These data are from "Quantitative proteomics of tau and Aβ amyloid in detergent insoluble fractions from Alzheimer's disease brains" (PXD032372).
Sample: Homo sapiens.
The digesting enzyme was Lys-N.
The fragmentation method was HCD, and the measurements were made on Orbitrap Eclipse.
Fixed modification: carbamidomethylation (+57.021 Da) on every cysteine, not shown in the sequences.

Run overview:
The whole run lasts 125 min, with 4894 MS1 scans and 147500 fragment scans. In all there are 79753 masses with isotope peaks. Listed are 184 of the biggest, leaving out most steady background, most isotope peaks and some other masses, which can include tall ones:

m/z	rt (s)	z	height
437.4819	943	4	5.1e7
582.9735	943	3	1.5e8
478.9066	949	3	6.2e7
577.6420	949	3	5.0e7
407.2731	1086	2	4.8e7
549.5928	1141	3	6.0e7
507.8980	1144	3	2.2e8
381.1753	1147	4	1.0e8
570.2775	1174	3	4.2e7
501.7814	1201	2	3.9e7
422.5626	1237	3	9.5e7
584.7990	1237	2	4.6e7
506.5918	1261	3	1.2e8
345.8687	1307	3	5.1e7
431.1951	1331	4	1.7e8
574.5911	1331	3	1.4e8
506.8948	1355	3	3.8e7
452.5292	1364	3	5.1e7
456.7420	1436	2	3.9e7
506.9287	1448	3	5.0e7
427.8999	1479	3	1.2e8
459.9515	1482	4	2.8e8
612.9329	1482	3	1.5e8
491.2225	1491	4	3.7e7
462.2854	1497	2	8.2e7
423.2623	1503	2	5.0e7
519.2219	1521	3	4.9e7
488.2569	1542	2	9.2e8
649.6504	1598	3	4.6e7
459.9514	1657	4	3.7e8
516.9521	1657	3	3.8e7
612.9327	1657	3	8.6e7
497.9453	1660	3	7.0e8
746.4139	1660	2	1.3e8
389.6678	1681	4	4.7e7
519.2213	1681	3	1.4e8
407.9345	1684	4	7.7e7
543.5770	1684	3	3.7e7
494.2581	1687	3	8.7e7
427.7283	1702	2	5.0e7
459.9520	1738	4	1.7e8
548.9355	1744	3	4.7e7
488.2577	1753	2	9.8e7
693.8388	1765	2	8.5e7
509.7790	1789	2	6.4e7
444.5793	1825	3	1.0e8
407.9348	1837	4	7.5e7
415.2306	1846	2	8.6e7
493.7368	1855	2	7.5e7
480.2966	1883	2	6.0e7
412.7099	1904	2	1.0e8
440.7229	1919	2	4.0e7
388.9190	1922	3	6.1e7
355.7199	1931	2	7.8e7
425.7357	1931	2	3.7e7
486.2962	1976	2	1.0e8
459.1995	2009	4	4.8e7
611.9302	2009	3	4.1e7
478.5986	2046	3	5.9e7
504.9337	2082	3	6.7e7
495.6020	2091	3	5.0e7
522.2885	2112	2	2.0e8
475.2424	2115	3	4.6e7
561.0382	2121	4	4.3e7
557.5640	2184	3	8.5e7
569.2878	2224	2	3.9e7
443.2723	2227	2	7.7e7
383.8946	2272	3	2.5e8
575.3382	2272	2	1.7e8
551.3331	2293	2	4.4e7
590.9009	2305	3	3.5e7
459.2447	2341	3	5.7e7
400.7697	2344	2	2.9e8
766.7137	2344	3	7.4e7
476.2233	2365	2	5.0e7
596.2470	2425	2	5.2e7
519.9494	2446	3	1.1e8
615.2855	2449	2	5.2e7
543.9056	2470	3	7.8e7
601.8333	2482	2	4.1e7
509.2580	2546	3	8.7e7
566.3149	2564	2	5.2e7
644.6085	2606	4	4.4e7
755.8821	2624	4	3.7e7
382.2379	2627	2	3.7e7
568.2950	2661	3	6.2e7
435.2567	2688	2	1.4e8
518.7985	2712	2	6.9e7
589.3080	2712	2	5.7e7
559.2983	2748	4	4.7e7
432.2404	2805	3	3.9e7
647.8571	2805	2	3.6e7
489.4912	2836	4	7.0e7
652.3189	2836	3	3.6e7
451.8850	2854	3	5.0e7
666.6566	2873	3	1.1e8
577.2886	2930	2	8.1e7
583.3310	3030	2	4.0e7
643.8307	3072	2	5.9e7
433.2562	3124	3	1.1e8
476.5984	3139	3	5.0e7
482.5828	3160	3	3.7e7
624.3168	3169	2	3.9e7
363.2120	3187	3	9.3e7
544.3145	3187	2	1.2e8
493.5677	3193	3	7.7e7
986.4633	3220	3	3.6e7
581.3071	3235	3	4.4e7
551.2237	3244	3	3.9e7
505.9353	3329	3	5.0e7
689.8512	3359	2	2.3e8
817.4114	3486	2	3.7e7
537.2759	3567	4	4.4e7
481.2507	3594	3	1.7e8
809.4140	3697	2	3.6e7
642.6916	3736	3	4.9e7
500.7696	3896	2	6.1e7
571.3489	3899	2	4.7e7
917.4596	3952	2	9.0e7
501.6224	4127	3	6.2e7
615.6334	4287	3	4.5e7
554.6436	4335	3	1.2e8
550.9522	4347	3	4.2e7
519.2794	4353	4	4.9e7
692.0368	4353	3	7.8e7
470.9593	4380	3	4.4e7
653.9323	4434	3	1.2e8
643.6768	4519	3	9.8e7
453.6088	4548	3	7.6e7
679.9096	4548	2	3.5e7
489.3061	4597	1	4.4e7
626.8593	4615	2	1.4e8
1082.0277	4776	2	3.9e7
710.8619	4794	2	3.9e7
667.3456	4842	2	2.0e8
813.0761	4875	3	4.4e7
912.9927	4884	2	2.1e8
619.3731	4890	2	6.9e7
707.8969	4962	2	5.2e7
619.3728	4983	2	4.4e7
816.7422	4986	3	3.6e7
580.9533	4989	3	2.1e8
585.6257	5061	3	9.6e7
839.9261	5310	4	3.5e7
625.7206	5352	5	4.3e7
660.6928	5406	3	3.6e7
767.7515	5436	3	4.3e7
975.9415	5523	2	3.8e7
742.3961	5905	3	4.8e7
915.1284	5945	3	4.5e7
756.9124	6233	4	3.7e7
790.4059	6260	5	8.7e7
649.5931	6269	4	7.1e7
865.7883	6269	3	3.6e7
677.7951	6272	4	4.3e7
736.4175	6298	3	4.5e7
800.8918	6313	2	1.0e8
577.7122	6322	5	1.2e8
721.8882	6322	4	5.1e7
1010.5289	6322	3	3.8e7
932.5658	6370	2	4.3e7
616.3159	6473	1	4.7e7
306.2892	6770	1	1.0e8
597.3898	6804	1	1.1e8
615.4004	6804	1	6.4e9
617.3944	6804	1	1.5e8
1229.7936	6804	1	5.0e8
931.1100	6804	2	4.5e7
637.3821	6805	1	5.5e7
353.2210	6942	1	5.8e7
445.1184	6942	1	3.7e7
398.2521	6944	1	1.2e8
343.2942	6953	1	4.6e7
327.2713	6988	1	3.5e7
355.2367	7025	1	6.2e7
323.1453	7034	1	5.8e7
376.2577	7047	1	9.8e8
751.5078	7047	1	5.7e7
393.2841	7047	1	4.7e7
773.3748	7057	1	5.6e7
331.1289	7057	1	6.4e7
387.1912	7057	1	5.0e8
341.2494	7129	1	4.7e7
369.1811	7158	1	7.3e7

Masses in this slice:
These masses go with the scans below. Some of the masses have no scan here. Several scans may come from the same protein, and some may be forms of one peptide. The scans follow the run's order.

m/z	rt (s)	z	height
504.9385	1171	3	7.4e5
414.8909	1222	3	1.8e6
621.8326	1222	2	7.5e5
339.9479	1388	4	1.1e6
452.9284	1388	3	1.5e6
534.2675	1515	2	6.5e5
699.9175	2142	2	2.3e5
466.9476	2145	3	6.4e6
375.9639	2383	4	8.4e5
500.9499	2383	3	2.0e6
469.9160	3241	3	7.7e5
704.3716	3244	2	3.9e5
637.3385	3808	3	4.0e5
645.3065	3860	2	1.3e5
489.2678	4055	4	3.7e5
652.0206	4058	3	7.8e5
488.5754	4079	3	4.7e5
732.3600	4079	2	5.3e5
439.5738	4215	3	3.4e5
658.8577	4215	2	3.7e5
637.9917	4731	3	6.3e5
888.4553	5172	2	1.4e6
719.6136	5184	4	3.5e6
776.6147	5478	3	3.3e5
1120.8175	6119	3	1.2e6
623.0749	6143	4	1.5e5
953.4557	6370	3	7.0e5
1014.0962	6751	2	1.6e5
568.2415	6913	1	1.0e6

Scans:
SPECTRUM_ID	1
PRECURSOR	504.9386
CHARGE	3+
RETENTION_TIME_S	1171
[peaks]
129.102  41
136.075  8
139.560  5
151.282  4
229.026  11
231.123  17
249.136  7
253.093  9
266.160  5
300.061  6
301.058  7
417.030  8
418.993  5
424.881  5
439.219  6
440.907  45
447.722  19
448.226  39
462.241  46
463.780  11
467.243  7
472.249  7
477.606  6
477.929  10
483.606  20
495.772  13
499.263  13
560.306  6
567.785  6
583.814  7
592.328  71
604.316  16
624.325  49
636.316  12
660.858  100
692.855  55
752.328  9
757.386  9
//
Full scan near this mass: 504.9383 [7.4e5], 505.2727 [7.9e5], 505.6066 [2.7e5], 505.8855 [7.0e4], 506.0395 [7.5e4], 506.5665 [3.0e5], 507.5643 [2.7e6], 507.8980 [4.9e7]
Peak annotations: y11-CH4SO(2+) at 660.858 | y10-CH4SO(2+) at 592.328 | y11(2+) at 692.855 | y10(2+) at 624.325 | y11(3+) at 462.241 | p-CH4SO(3+) at 483.606 | y8(2+) at 495.772 | p-NH3(3+) at 499.263 | y8-CH4SO(2+) at 463.780 | b2-NH3 at 249.136 | b9(2+) at 583.814 | y9(2+) at 560.306 | b2 at 266.160
Sequence: KHQEIRAM[+15.9949]RSQL
Conf.: 90%
Protein: Spectrin alpha chain, non-erythrocytic 1 (SPTAN1, Q13813)

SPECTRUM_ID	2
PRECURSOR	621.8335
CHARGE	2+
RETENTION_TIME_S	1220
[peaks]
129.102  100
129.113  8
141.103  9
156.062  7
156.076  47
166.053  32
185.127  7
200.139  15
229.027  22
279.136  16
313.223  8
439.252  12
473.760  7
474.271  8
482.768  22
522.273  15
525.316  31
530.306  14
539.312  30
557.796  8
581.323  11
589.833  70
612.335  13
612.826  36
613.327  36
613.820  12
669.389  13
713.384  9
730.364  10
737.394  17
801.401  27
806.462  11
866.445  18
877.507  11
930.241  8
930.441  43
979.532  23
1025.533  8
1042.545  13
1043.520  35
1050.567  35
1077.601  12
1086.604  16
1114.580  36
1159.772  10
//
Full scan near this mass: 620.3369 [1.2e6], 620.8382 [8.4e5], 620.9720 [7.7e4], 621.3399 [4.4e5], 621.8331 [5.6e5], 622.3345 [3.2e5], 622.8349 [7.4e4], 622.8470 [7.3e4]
Peak annotations: p-CH4SO(2+) at 589.833 | y8 at 930.441 | p-NH3(2+) at 613.327 | y10 at 1114.580 | p-H2O(2+) at 612.826 | y9 at 1043.520 | y10-CH4SO at 1050.567 | y1 at 166.053 | b10(2+) at 539.312 | y7 at 801.401 | y9-CH4SO at 979.532 | b9(2+) at 482.768 | y8-CH4SO at 866.445 | y2 at 279.136 | y9(2+) at 522.273 | b2 at 200.139 | b10-H2O(2+) at 530.306 | b8(2+) at 439.252 | b10 at 1077.601 | b8 at 877.507 | b7 at 806.462 | y6 at 730.364 | y9-H2O at 1025.533 | Imm-R at 129.113 | y10(2+) at 557.796 | b3 at 313.223 | AI internal at 185.127 | b9-H2O(2+) at 473.760
Sequence: KAIEARHASLM[+15.9949]
Conf.: 99%
Protein: Spectrin alpha chain, non-erythrocytic 1 (SPTAN1, Q13813)

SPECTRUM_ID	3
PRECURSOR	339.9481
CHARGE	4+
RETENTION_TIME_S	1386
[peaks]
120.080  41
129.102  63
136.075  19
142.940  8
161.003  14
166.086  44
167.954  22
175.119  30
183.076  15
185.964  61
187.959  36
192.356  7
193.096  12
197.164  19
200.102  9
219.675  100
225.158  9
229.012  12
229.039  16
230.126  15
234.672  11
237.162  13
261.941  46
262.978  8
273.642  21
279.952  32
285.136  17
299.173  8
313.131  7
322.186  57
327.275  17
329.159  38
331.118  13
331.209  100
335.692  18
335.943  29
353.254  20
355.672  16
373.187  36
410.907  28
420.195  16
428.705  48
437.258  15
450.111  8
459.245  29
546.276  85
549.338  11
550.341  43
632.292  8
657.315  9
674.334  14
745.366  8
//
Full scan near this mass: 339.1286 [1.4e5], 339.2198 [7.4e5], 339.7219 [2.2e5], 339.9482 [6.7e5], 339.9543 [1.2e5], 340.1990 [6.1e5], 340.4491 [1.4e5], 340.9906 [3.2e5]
Peak annotations: y4 at 546.276 | b2(2+) at 129.102 | y2 at 322.186 | y7-H2O(2+) at 428.705 | Imm-F at 120.080 | y5-NH3(2+) at 329.159 | y6(2+) at 373.187 | y1 at 175.119 | p-NH3(4+) isotope at 335.943 | y3 at 459.245 | y4(2+) at 273.642 | b3-NH3 at 353.254 | p-NH3(4+) at 335.692 | y3(2+) at 230.126 | y5 at 674.334 | y5-NH3 at 657.315 | y6 at 745.366
Sequence: KKLLEAQSHFR
Conf.: 99%
Protein: Spectrin alpha chain, non-erythrocytic 1 (SPTAN1, Q13813)

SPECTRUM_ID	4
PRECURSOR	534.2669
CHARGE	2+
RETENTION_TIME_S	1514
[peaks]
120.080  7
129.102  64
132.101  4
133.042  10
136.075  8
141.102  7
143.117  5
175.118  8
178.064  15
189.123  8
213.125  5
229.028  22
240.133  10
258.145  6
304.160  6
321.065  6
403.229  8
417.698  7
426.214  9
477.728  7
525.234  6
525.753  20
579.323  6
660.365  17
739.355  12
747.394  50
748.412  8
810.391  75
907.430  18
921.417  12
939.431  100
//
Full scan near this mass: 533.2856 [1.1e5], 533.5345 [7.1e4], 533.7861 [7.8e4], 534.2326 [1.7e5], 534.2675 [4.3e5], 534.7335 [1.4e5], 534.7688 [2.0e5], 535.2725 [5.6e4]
Peak annotations: y8 at 939.431 | y7 at 810.391 | p-NH3(2+) at 525.753 | y6 at 739.355 | y8-H2O at 921.417 | b2-H2O at 240.133 | Imm-C(cam) at 133.042 | y2 at 189.123 | Imm-Y at 136.075 | y5 at 579.323 | b2 at 258.145 | y1 at 132.101
Sequence: KEACRAYGL
Conf.: 99%
Protein: X-ray repair cross-complementing protein 6 (XRCC6, P12956)

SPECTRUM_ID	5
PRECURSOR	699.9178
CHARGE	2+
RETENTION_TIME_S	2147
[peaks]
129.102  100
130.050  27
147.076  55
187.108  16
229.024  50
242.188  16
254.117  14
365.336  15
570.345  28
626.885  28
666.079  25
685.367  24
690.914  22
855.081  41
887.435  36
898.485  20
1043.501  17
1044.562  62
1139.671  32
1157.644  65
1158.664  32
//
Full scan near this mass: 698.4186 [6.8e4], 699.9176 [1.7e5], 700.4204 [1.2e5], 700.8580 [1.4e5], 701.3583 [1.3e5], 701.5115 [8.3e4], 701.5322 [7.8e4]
Peak annotations: y9 at 1157.644 | y8 at 1044.562 | y1 at 147.076 | b9 at 1139.671 | b9(2+) at 570.345 | b10(2+) at 626.885 | y1-NH3 at 130.050 | p-H2O(2+) at 690.914 | b2 at 242.188
Sequence: KIIKERELELQ
Conf.: 90%
Protein: Spectrin alpha chain, non-erythrocytic 1 (SPTAN1, Q13813)

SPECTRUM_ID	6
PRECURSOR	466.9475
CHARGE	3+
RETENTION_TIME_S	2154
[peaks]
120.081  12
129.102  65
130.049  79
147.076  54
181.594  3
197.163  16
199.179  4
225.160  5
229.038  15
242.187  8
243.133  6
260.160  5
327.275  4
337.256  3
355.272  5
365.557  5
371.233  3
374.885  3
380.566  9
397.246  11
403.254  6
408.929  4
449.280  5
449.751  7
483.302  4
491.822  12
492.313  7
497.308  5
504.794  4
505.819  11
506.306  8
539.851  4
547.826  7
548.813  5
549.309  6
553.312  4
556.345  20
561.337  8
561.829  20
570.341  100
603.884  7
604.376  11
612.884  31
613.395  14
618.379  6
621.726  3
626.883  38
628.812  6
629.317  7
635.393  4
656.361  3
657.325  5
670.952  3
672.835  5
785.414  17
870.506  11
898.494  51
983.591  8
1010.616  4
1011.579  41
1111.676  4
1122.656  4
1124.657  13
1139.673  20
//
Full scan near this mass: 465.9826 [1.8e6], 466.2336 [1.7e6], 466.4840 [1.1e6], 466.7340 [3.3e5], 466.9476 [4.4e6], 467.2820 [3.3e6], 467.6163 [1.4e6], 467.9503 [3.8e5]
Same neutral mass as scan 5, at another charge and at about the same time. Recurring here: that scan's b2, b9, b9(2+), b10(2+) and y1.
Peak annotations: b9(2+) at 570.341 | y1-NH3 at 130.049 | y1 at 147.076 | b10(2+) at 626.883 | b9 at 1139.673 | b9-NH3(2+) at 561.829 | b8(2+) at 505.819 | b9-H2O(2+) at 561.337 | b2 at 242.187 | y2-NH3 at 243.133 | b3 at 355.272 | b8-NH3(2+) at 497.308 | b7(2+) at 449.280 | y2 at 260.160 | b2-NH3 at 225.160 | b9-NH3 at 1122.656 | a9 at 1111.676 | a3 at 327.275 | b3-H2O at 337.256
Sequence: KIIKERELELQ
Conf.: 99%
Protein: Spectrin alpha chain, non-erythrocytic 1 (SPTAN1, Q13813)

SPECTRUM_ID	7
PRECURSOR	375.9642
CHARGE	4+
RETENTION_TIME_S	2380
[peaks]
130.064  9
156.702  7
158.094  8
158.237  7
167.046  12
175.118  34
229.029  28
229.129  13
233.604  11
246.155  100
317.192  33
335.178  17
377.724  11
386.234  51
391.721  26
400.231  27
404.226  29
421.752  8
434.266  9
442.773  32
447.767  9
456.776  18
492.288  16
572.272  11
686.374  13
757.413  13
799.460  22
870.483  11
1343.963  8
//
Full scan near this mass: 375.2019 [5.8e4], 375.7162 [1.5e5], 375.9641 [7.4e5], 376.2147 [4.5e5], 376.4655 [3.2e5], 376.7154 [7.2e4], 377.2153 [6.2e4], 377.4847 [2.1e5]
Peak annotations: y2 at 246.155 | y1 at 175.118 | y3 at 317.192 | y4 at 404.226 | b6(2+) at 400.231 | b6-NH3(2+) at 391.721 | b6 at 799.460 | b7(2+) at 456.776 | b5-NH3(2+) at 335.178 | b8(2+) at 492.288 | b5 at 686.374 | y2-NH3 at 229.129 | y6-NH3 at 572.272 | b7-H2O(2+) at 447.767 | y1-NH3 at 158.094
Sequence: KRWSQLLANSAAR
Conf.: 99%
Protein: Spectrin alpha chain, non-erythrocytic 1 (SPTAN1, Q13813)

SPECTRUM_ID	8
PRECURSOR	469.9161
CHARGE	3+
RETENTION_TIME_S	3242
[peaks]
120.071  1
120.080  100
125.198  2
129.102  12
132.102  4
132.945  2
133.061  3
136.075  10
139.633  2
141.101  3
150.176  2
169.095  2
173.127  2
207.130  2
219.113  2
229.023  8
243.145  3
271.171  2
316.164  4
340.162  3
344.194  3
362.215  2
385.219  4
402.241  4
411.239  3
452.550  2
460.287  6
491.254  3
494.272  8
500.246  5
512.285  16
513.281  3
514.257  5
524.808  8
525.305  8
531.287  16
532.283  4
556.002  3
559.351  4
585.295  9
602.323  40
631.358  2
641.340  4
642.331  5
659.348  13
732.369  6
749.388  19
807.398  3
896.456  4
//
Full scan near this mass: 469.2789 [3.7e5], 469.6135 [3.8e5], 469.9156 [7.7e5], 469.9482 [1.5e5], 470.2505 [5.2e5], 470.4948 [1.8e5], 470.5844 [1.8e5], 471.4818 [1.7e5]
Peak annotations: Imm-F at 120.080 | y5 at 602.323 | y6 at 749.388 | b5 at 512.285 | y4 at 531.287 | b6 at 659.348 | y5-NH3 at 585.295 | b5-H2O at 494.272 | y6-NH3 at 732.369 | b6-NH3 at 642.331 | y4-NH3 at 514.257 | PAF internal at 316.164 | y3-NH3 at 385.219 | b6-H2O at 641.340 | y3 at 402.241 | y7 at 896.456 | b2 at 243.145 | y1 at 133.061 | b3 at 344.194 | y4-H2O at 513.281 | PA-CO internal at 141.101 | a6 at 631.358 | PA internal at 169.095 | AF internal at 219.113
Sequence: KNTPAFFAERLN
Conf.: 99%
Protein: Annexin A11 (ANXA11, P50995)

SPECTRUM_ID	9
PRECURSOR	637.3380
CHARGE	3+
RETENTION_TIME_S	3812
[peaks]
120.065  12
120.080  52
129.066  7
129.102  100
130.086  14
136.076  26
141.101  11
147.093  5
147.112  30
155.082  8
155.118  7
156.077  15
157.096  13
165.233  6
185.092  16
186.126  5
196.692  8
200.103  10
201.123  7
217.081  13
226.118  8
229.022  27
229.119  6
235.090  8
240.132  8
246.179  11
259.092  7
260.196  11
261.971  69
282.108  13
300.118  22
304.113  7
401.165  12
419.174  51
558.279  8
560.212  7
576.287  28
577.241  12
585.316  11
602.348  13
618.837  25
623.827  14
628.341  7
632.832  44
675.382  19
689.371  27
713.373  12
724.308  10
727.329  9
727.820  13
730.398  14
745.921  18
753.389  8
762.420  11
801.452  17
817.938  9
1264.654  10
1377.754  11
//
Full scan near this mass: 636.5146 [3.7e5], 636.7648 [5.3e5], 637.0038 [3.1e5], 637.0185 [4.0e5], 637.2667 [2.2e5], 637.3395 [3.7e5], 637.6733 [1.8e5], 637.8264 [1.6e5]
Peak annotations: Imm-F at 120.080 | y4 at 419.174 | b12(2+) at 632.832 | b11(2+) at 576.287 | b13(2+) at 689.371 | PSD internal at 300.118 | b14(2+) at 745.921 | b6-H2O at 730.398 | b12-H2O(2+) at 623.827 | PSD-H2O internal at 282.108 | y2-H2O at 217.081 | y4-H2O at 401.165 | y1 at 120.065 | b13 at 1377.754 | b12 at 1264.654 | y2 at 235.090 | y3-H2O at 304.113
Sequence: KTRTFNTSTGGLLLPSDT via the M+1 peak
Conf.: 90%
Protein: X-ray repair cross-complementing protein 6 (XRCC6, P12956)

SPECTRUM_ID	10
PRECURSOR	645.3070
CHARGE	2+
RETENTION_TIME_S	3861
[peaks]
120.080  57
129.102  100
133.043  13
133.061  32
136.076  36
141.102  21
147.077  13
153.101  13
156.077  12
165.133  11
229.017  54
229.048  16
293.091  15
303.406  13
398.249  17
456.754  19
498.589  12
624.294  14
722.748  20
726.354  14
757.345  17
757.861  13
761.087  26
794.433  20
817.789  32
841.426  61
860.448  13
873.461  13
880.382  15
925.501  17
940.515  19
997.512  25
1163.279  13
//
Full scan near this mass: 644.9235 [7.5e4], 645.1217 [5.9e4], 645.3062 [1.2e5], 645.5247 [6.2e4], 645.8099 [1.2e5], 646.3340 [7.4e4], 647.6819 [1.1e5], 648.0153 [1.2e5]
Peak annotations: b6 at 841.426 | Imm-F at 120.080 | y1 at 133.061 | b8 at 997.512 | b7 at 940.515 | y2 at 293.091 | Imm-C(cam) at 133.043
Sequence: KRFFFDVGCN
Conf.: 90%
Protein: Transcriptional regulator protein Pur-beta (PURB, Q96QR8)

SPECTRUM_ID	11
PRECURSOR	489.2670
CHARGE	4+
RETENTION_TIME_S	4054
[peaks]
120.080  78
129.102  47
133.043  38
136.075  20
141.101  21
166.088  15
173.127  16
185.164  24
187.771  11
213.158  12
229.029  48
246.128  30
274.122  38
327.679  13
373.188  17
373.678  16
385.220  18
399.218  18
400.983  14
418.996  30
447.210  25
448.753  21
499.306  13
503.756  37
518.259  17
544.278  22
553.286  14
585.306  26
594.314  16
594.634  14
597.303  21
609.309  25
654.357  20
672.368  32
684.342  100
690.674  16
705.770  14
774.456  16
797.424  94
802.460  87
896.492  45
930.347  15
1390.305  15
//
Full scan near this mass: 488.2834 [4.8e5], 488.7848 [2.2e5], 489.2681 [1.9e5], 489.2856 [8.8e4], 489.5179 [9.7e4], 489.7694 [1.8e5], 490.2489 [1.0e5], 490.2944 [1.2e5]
Peak annotations: y6 at 684.342 | y7 at 797.424 | b3-H2O(2+) at 120.080 | y8 at 896.492 | Imm-C(cam) at 133.043 | b8 at 672.368 | y10(2+) at 585.306 | y5 at 597.303 | y8(2+) at 448.753 | b8-H2O at 654.357 | y7(2+) at 399.218 | b5 at 385.220 | CLV internal at 373.188 | b8-H2O(2+) at 327.679
Sequence: KAGAGLSSLCLVLSTRPHS
Conf.: 90%
Protein: Putative hydrolase DDAH2 (DDAH2, O95865)

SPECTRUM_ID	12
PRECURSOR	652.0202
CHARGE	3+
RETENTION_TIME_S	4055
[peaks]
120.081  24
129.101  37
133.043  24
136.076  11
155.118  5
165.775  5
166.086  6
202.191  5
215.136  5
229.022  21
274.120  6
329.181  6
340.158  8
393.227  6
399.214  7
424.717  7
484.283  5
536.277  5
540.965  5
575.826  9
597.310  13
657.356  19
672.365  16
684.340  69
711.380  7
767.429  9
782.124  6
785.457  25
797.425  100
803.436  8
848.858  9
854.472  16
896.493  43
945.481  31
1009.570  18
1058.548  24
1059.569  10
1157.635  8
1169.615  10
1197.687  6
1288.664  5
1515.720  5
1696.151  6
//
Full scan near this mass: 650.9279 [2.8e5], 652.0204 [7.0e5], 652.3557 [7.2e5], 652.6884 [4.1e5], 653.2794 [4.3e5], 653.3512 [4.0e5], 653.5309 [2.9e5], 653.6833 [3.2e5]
Same neutral mass as scan 11, at another charge and at about the same time. The peaks in common include that scan's b8, y5, y6, y7, y7(2+) and y8.
Peak annotations: y7 at 797.425 | y6 at 684.340 | y8 at 896.493 | b10 at 945.481 | b9 at 785.457 | Imm-C(cam) at 133.043 | b11 at 1058.548 | b3-H2O(2+) at 120.081 | y9 at 1009.570 | b8 at 672.365 | y5 at 597.310 | y10 at 1169.615 | b9-H2O at 767.429 | b12 at 1157.635 | y3 at 340.158 | y7(2+) at 399.214 | LC internal at 274.120 | AGLS internal at 329.181 | b9(2+) at 393.227
Sequence: KAGAGLSSLCLVLSTRPHS
Conf.: 90%
Protein: Putative hydrolase DDAH2 (DDAH2, O95865)

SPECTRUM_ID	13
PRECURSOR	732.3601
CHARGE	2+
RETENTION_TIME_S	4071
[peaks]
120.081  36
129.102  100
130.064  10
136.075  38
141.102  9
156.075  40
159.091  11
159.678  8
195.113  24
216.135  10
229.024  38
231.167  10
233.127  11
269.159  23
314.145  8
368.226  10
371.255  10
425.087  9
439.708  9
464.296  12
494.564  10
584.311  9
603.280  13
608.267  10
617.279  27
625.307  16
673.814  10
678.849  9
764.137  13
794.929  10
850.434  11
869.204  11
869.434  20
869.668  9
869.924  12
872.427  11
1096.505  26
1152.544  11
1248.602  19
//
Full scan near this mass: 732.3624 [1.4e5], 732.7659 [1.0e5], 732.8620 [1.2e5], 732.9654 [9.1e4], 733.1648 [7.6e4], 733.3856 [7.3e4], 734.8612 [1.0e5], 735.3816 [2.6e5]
Peak annotations: Imm-Y at 136.075 | Imm-F at 120.081 | b10(2+) at 617.279 | b9 at 1096.505 | y10 at 1248.602 | b11(2+) at 673.814 | b2 at 216.135 | y3 at 368.226 | y2 at 231.167 | b10-H2O(2+) at 608.267 | y5 at 584.311
Sequence: KSPYQEFTDHLV
Conf.: 90%
Protein: Small ribosomal subunit protein uS5 (RPS2, P15880)

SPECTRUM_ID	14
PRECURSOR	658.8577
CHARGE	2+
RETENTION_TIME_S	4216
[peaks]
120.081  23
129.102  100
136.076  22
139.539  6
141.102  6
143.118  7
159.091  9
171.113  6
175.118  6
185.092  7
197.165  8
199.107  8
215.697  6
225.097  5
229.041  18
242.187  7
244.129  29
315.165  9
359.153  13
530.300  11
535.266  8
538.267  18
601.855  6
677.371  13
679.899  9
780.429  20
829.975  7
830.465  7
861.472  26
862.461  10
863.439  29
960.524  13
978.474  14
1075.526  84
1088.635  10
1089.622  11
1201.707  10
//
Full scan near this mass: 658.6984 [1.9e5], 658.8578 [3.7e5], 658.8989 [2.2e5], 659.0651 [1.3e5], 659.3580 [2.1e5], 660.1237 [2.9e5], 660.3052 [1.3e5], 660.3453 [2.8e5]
Peak annotations: y8 at 1075.526 | y6 at 863.439 | Imm-F at 120.081 | y8(2+) at 538.267 | y7 at 978.474 | y5 at 677.371 | y4 at 530.300 | Imm-W at 159.091 | b2 at 242.187
Sequence: KIPDWFLNRQ
Conf.: 99%
Protein: Small ribosomal subunit protein uS13 (RPS18, P62269)

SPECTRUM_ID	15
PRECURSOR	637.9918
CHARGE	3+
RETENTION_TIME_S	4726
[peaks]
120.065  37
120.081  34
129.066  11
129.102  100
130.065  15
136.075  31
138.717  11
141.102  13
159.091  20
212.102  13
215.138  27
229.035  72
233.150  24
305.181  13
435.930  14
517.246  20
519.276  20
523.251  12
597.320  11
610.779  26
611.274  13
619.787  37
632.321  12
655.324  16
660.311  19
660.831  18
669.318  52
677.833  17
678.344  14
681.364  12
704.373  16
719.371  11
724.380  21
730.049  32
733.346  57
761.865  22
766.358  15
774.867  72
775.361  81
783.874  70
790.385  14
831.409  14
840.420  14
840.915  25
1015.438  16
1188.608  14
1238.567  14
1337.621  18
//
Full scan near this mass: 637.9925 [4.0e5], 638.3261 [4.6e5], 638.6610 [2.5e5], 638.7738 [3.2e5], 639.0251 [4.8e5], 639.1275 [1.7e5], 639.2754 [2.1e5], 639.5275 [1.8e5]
Peak annotations: b14-NH3(2+) at 775.361 | b14-H2O(2+) at 774.867 | b14(2+) at 783.874 | b13(2+) at 733.346 | b12(2+) at 669.318 | y1 at 120.065 | b11(2+) at 619.787 | Imm-Y at 136.075 | y2-H2O at 215.138 | b11-H2O(2+) at 610.779 | b15(2+) isotope at 840.915 | y2 at 233.150 | b12-H2O(2+) at 660.311 | b12 at 1337.621 | b15(2+) at 840.420 | b15-H2O(2+) at 831.409 | b11 at 1238.567 | b11-NH3(2+) at 611.274 | p-NH3(3+) at 632.321
Sequence: KTDDYGRDLSSVQTLLT
Conf.: 90%
Protein: Spectrin alpha chain, non-erythrocytic 1 (SPTAN1, Q13813)

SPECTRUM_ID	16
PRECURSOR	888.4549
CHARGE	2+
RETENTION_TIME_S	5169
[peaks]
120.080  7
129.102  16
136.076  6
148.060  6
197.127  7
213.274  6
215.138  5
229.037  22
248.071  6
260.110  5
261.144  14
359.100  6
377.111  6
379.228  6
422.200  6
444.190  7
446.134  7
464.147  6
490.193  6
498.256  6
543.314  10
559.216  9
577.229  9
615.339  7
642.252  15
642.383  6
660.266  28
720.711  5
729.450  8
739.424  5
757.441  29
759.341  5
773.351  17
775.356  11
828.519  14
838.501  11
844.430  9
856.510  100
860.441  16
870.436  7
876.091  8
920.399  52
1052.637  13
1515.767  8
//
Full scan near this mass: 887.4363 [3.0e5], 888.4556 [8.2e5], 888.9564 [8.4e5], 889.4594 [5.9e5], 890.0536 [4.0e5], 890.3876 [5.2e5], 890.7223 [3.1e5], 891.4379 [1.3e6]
Peak annotations: b8 at 856.510 | y8 at 920.399 | b7 at 757.441 | PVSCSE internal at 660.266 | a8 at 828.519 | y2 at 261.144 | b10 at 1052.637 | b8-H2O at 838.501 | b5 at 543.314 | a7 at 729.450 | b14 at 1515.767 | PVSC internal at 444.190 | VP internal at 197.127 | y1 at 148.060 | CSE internal at 377.111 | CSE-H2O internal at 359.100 | SC internal at 248.071 | CSEL internal at 490.193 | TL internal at 215.138
Sequence: KLSDVTLVPVSCSELE
Conf.: 90%
Protein: Putative hydrolase DDAH2 (DDAH2, O95865)

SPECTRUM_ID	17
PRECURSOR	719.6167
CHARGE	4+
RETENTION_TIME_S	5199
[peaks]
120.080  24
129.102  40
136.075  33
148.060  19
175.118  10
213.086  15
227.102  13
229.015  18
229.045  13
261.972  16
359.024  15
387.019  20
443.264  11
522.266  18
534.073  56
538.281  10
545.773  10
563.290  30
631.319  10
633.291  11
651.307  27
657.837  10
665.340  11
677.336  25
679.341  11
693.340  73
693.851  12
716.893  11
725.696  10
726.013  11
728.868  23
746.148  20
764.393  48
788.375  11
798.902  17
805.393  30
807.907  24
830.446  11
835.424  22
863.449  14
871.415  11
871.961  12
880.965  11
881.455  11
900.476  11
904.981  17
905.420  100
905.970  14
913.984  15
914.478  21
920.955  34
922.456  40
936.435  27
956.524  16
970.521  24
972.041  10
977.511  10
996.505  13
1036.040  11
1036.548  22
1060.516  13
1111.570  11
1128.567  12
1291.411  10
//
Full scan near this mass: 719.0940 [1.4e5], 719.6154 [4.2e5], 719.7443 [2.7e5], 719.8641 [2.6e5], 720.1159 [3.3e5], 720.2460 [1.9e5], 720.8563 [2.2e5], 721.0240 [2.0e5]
Peak annotations: Imm-Y at 136.075 | y6 at 805.393 | y4 at 563.290 | y7 at 936.435 | y5 at 677.336 | b17(2+) at 970.521 | b18(2+) isotope at 1036.548 | b16(2+) isotope at 914.478 | b16-H2O(2+) at 904.981 | b16(2+) at 913.984 | b15(2+) at 863.449 | y17(2+) at 1060.516 | y6-NH3 at 788.375 | b18(2+) at 1036.040 | b12(2+) at 679.341 | b14(3+) at 538.281
Sequence: KRAGELTEDEVERVITIMQNPRQY
Conf.: 90%
Protein: Small ribosomal subunit protein uS13 (RPS18, P62269)

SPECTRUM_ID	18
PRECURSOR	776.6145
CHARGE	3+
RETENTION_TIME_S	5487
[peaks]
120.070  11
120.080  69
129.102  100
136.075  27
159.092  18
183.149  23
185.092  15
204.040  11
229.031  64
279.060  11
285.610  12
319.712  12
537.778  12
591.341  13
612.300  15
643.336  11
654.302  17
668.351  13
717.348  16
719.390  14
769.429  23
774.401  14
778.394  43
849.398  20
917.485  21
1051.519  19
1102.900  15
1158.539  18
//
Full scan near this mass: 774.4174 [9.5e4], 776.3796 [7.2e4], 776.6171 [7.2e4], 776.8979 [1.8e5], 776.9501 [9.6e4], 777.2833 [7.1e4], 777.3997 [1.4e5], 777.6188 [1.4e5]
Peak annotations: none
Sequence: unknown

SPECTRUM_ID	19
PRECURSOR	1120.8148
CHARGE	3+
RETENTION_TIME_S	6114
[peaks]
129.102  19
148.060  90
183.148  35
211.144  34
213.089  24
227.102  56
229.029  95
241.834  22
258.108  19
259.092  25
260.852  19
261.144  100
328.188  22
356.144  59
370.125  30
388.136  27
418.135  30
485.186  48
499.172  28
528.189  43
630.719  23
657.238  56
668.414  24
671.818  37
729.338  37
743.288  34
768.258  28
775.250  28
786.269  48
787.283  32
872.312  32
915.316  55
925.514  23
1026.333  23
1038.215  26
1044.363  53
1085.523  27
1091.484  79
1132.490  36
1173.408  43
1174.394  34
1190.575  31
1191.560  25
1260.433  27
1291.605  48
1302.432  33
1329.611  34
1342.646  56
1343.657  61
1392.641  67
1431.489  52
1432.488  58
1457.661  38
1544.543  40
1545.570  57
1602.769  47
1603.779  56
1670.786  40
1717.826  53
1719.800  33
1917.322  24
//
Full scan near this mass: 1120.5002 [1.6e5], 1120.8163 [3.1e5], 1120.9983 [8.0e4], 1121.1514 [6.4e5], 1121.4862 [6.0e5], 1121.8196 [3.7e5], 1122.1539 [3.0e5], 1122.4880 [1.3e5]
Peak annotations: y2 at 261.144 | y1 at 148.060 | y8 at 1091.484 | y11 at 1392.641 | PEE internal at 356.144 | b12 isotope at 1432.488 | b6 at 657.238 | y13 isotope at 1603.779 | b8 at 915.316 | b9 at 1044.363 | y14 at 1717.826 | b12 at 1431.489 | y10 at 1291.605 | b7 at 786.269 | PEEE internal at 485.186 | y13 at 1602.769 | b5 at 528.189 | b10 at 1173.408 | b11 at 1302.432 | EEE-H2O internal at 370.125 | b7-H2O at 768.258 | EEE internal at 388.136 | y18-H2O(2+) at 1085.523 | LVD internal at 328.188
Sequence: GDPEEEEEEEEELVDPLTTVREQCEQLE
Conf.: 99%
Protein: Cytochrome b-c1 complex subunit 6-like, mitochondrial (UQCRHL, A0A096LP55) (or a close relative)

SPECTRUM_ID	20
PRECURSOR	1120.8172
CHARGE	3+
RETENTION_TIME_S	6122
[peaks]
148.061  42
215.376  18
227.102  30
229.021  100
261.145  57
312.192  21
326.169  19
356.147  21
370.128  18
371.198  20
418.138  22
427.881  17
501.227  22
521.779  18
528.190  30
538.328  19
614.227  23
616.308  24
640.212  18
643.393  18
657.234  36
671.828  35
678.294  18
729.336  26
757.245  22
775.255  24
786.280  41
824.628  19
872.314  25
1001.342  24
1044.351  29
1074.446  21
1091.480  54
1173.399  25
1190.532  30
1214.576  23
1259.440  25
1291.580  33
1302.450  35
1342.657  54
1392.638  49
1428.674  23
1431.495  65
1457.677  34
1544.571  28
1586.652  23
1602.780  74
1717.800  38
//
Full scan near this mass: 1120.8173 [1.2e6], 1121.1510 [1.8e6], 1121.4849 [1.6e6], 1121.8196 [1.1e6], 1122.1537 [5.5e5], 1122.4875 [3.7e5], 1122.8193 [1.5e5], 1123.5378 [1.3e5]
Same precursor as scan 19 and at about the same time. Shared peaks include scan 19's b12, y1, y2, y8, y10, y11, y13 and y14.
Peak annotations: y13 at 1602.780 | b12 at 1431.495 | y2 at 261.145 | y8 at 1091.480 | y11 at 1392.638 | y1 at 148.061 | b7 at 786.280 | y14 at 1717.800 | b6 at 657.234 | b11 at 1302.450 | y10 at 1291.580 | b5 at 528.190 | PE internal at 227.102 | y9 at 1190.532 | b9 at 1044.351 | b13 at 1544.571 | b10 at 1173.399 | y20-H2O(2+) at 1214.576 | PEEEE internal at 614.227 | y4-NH3 at 501.227 | EQC internal at 418.138 | PEE internal at 356.147 | y8-NH3 at 1074.446 | PLT internal at 312.192 | y3-H2O at 371.198 | DPL internal at 326.169
Sequence: GDPEEEEEEEEELVDPLTTVREQCEQLE
Conf.: 99%
Protein: Cytochrome b-c1 complex subunit 6-like, mitochondrial (UQCRHL, A0A096LP55) (or a close relative)

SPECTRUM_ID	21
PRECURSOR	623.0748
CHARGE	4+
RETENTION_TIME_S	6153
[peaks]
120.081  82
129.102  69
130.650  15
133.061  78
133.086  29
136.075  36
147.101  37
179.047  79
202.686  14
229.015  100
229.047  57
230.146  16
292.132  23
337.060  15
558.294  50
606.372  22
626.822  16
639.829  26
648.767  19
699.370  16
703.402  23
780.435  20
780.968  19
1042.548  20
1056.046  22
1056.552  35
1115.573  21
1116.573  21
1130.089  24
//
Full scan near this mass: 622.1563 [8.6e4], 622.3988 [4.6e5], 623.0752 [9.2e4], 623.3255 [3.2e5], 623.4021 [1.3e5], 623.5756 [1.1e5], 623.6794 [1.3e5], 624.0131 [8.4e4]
Peak annotations: Imm-F at 120.081 | y1 at 133.061 | b10(2+) at 558.294 | Imm-Y at 136.075 | b18(2+) isotope at 1056.552 | b11(2+) at 639.829 | b18(2+) at 1056.046 | b10 isotope at 1116.573 | b10 at 1115.573
Sequence: KGRELPTAFDYVEFTRSLFVN
Conf.: 60%
Protein: Spectrin alpha chain, non-erythrocytic 1 (SPTAN1, Q13813), if the peptide is right

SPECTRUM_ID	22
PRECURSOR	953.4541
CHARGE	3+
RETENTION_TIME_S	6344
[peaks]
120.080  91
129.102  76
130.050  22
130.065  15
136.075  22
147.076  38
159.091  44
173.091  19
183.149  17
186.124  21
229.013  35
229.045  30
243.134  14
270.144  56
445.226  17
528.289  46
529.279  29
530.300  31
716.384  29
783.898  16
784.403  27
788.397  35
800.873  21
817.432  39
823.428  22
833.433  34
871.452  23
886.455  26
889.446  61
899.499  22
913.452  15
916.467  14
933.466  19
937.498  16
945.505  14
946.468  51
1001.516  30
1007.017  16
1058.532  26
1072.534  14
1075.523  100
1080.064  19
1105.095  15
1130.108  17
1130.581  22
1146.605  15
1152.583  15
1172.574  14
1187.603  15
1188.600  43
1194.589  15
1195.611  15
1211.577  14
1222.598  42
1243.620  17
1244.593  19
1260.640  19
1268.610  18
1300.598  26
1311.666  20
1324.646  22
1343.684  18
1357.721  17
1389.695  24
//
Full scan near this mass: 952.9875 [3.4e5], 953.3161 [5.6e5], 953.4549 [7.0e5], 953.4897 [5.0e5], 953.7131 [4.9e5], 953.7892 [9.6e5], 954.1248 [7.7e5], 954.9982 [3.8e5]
Peak annotations: b9 at 1075.523 | b2-NH3(2+) at 120.080 | b8 at 889.446 | y7 at 946.468 | b5 at 528.289 | Imm-W at 159.091 | y9 at 1188.600 | b10 at 1222.598 | y6 at 817.432 | y1 at 147.076 | b7 at 788.397 | y4 at 530.300 | y5 at 716.384 | b8-H2O at 871.452 | Imm-Y at 136.075 | y1-NH3 at 130.050 | b8(2+) at 445.226 | y2-NH3 at 243.134
Sequence: RVASNPYTWFTM[+15.9949]EALEETWRNLQ
Conf.: 99%
Protein: Spectrin alpha chain, non-erythrocytic 1 (SPTAN1, Q13813)

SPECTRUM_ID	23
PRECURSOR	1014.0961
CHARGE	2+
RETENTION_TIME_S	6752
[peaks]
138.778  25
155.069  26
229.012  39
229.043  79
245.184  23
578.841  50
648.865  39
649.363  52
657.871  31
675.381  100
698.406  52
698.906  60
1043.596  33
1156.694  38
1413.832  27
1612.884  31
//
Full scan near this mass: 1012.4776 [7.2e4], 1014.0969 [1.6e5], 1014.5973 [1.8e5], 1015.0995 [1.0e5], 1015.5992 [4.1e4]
Peak annotations: b5 at 675.381 | b13-NH3(2+) at 698.906 | b13-H2O(2+) at 698.406 | b12-NH3(2+) at 649.363 | b10(2+) at 578.841 | b12-H2O(2+) at 648.865 | b10 at 1156.694 | b9 at 1043.596 | b16 at 1612.884 | b12(2+) at 657.871 | b13 at 1413.832 | y2 at 245.184
Sequence: [+42.0106]-SRYLLPLSALGTVAGAAVLL
Conf.: 90%
Protein: Retinol dehydrogenase 13 (RDH13, Q8NBN7)

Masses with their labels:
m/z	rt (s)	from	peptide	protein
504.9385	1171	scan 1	KHQEIRAM[+15.9949]RSQL	SPTAN1
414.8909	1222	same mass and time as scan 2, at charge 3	KAIEARHASLM[+15.9949]	SPTAN1
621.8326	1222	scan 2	KAIEARHASLM[+15.9949]	SPTAN1
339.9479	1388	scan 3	KKLLEAQSHFR	SPTAN1
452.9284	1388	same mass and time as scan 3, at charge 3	KKLLEAQSHFR	SPTAN1
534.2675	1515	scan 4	KEACRAYGL	XRCC6
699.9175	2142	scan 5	KIIKERELELQ	SPTAN1
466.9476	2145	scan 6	KIIKERELELQ	SPTAN1
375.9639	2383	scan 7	KRWSQLLANSAAR	SPTAN1
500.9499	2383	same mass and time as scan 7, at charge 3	KRWSQLLANSAAR	SPTAN1
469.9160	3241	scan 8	KNTPAFFAERLN	ANXA11
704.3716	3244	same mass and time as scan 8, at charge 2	KNTPAFFAERLN	ANXA11
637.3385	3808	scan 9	KTRTFNTSTGGLLLPSDT via the M+1 peak	XRCC6
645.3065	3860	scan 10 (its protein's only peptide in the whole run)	KRFFFDVGCN	PURB (rests on one peptide)
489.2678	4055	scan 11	KAGAGLSSLCLVLSTRPHS	DDAH2
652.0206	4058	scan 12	KAGAGLSSLCLVLSTRPHS	DDAH2
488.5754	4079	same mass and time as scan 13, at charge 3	KSPYQEFTDHLV	RPS2
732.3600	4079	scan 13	KSPYQEFTDHLV	RPS2
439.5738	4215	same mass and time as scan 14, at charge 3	KIPDWFLNRQ	RPS18
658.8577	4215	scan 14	KIPDWFLNRQ	RPS18
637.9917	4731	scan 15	KTDDYGRDLSSVQTLLT	SPTAN1
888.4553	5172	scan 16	KLSDVTLVPVSCSELE	DDAH2
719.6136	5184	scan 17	KRAGELTEDEVERVITIMQNPRQY	RPS18
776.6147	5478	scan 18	not assigned	-
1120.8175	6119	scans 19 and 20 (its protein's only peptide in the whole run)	GDPEEEEEEEEELVDPLTTVREQCEQLE	UQCRHL (or a close relative) (rests on one peptide)
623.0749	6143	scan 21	KGRELPTAFDYVEFTRSLFVN (uncertain)	SPTAN1, if the peptide is right
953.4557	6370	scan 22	RVASNPYTWFTM[+15.9949]EALEETWRNLQ	SPTAN1
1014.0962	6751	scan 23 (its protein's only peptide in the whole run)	[+42.0106]-SRYLLPLSALGTVAGAAVLL	RDH13 (rests on one peptide)
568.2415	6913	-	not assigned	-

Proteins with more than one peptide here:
- Scans 1, 2, 3, 5, 6, 7, 15 and 22: 7 peptides of Spectrin alpha chain, non-erythrocytic 1 (SPTAN1, Q13813). These scans cover residues 2000-2016, 2052-2075, 2077-2087, 2161-2194 and 2251-2262 of its 2472 residues. Scan 21 may belong here too.
- Scans 4 and 9: 2 peptides of X-ray repair cross-complementing protein 6 (XRCC6, P12956). These scans cover residues 299-316 and 582-590 of its 609 residues.
- Scans 11, 12 and 16: 2 peptides of Putative hydrolase DDAH2 (DDAH2, O95865). These scans cover residues 251-285 of its 285 residues.
- Scans 14 and 17: 2 peptides of Small ribosomal subunit protein uS13 (RPS18, P62269). These scans cover residues 54-87 of its 152 residues.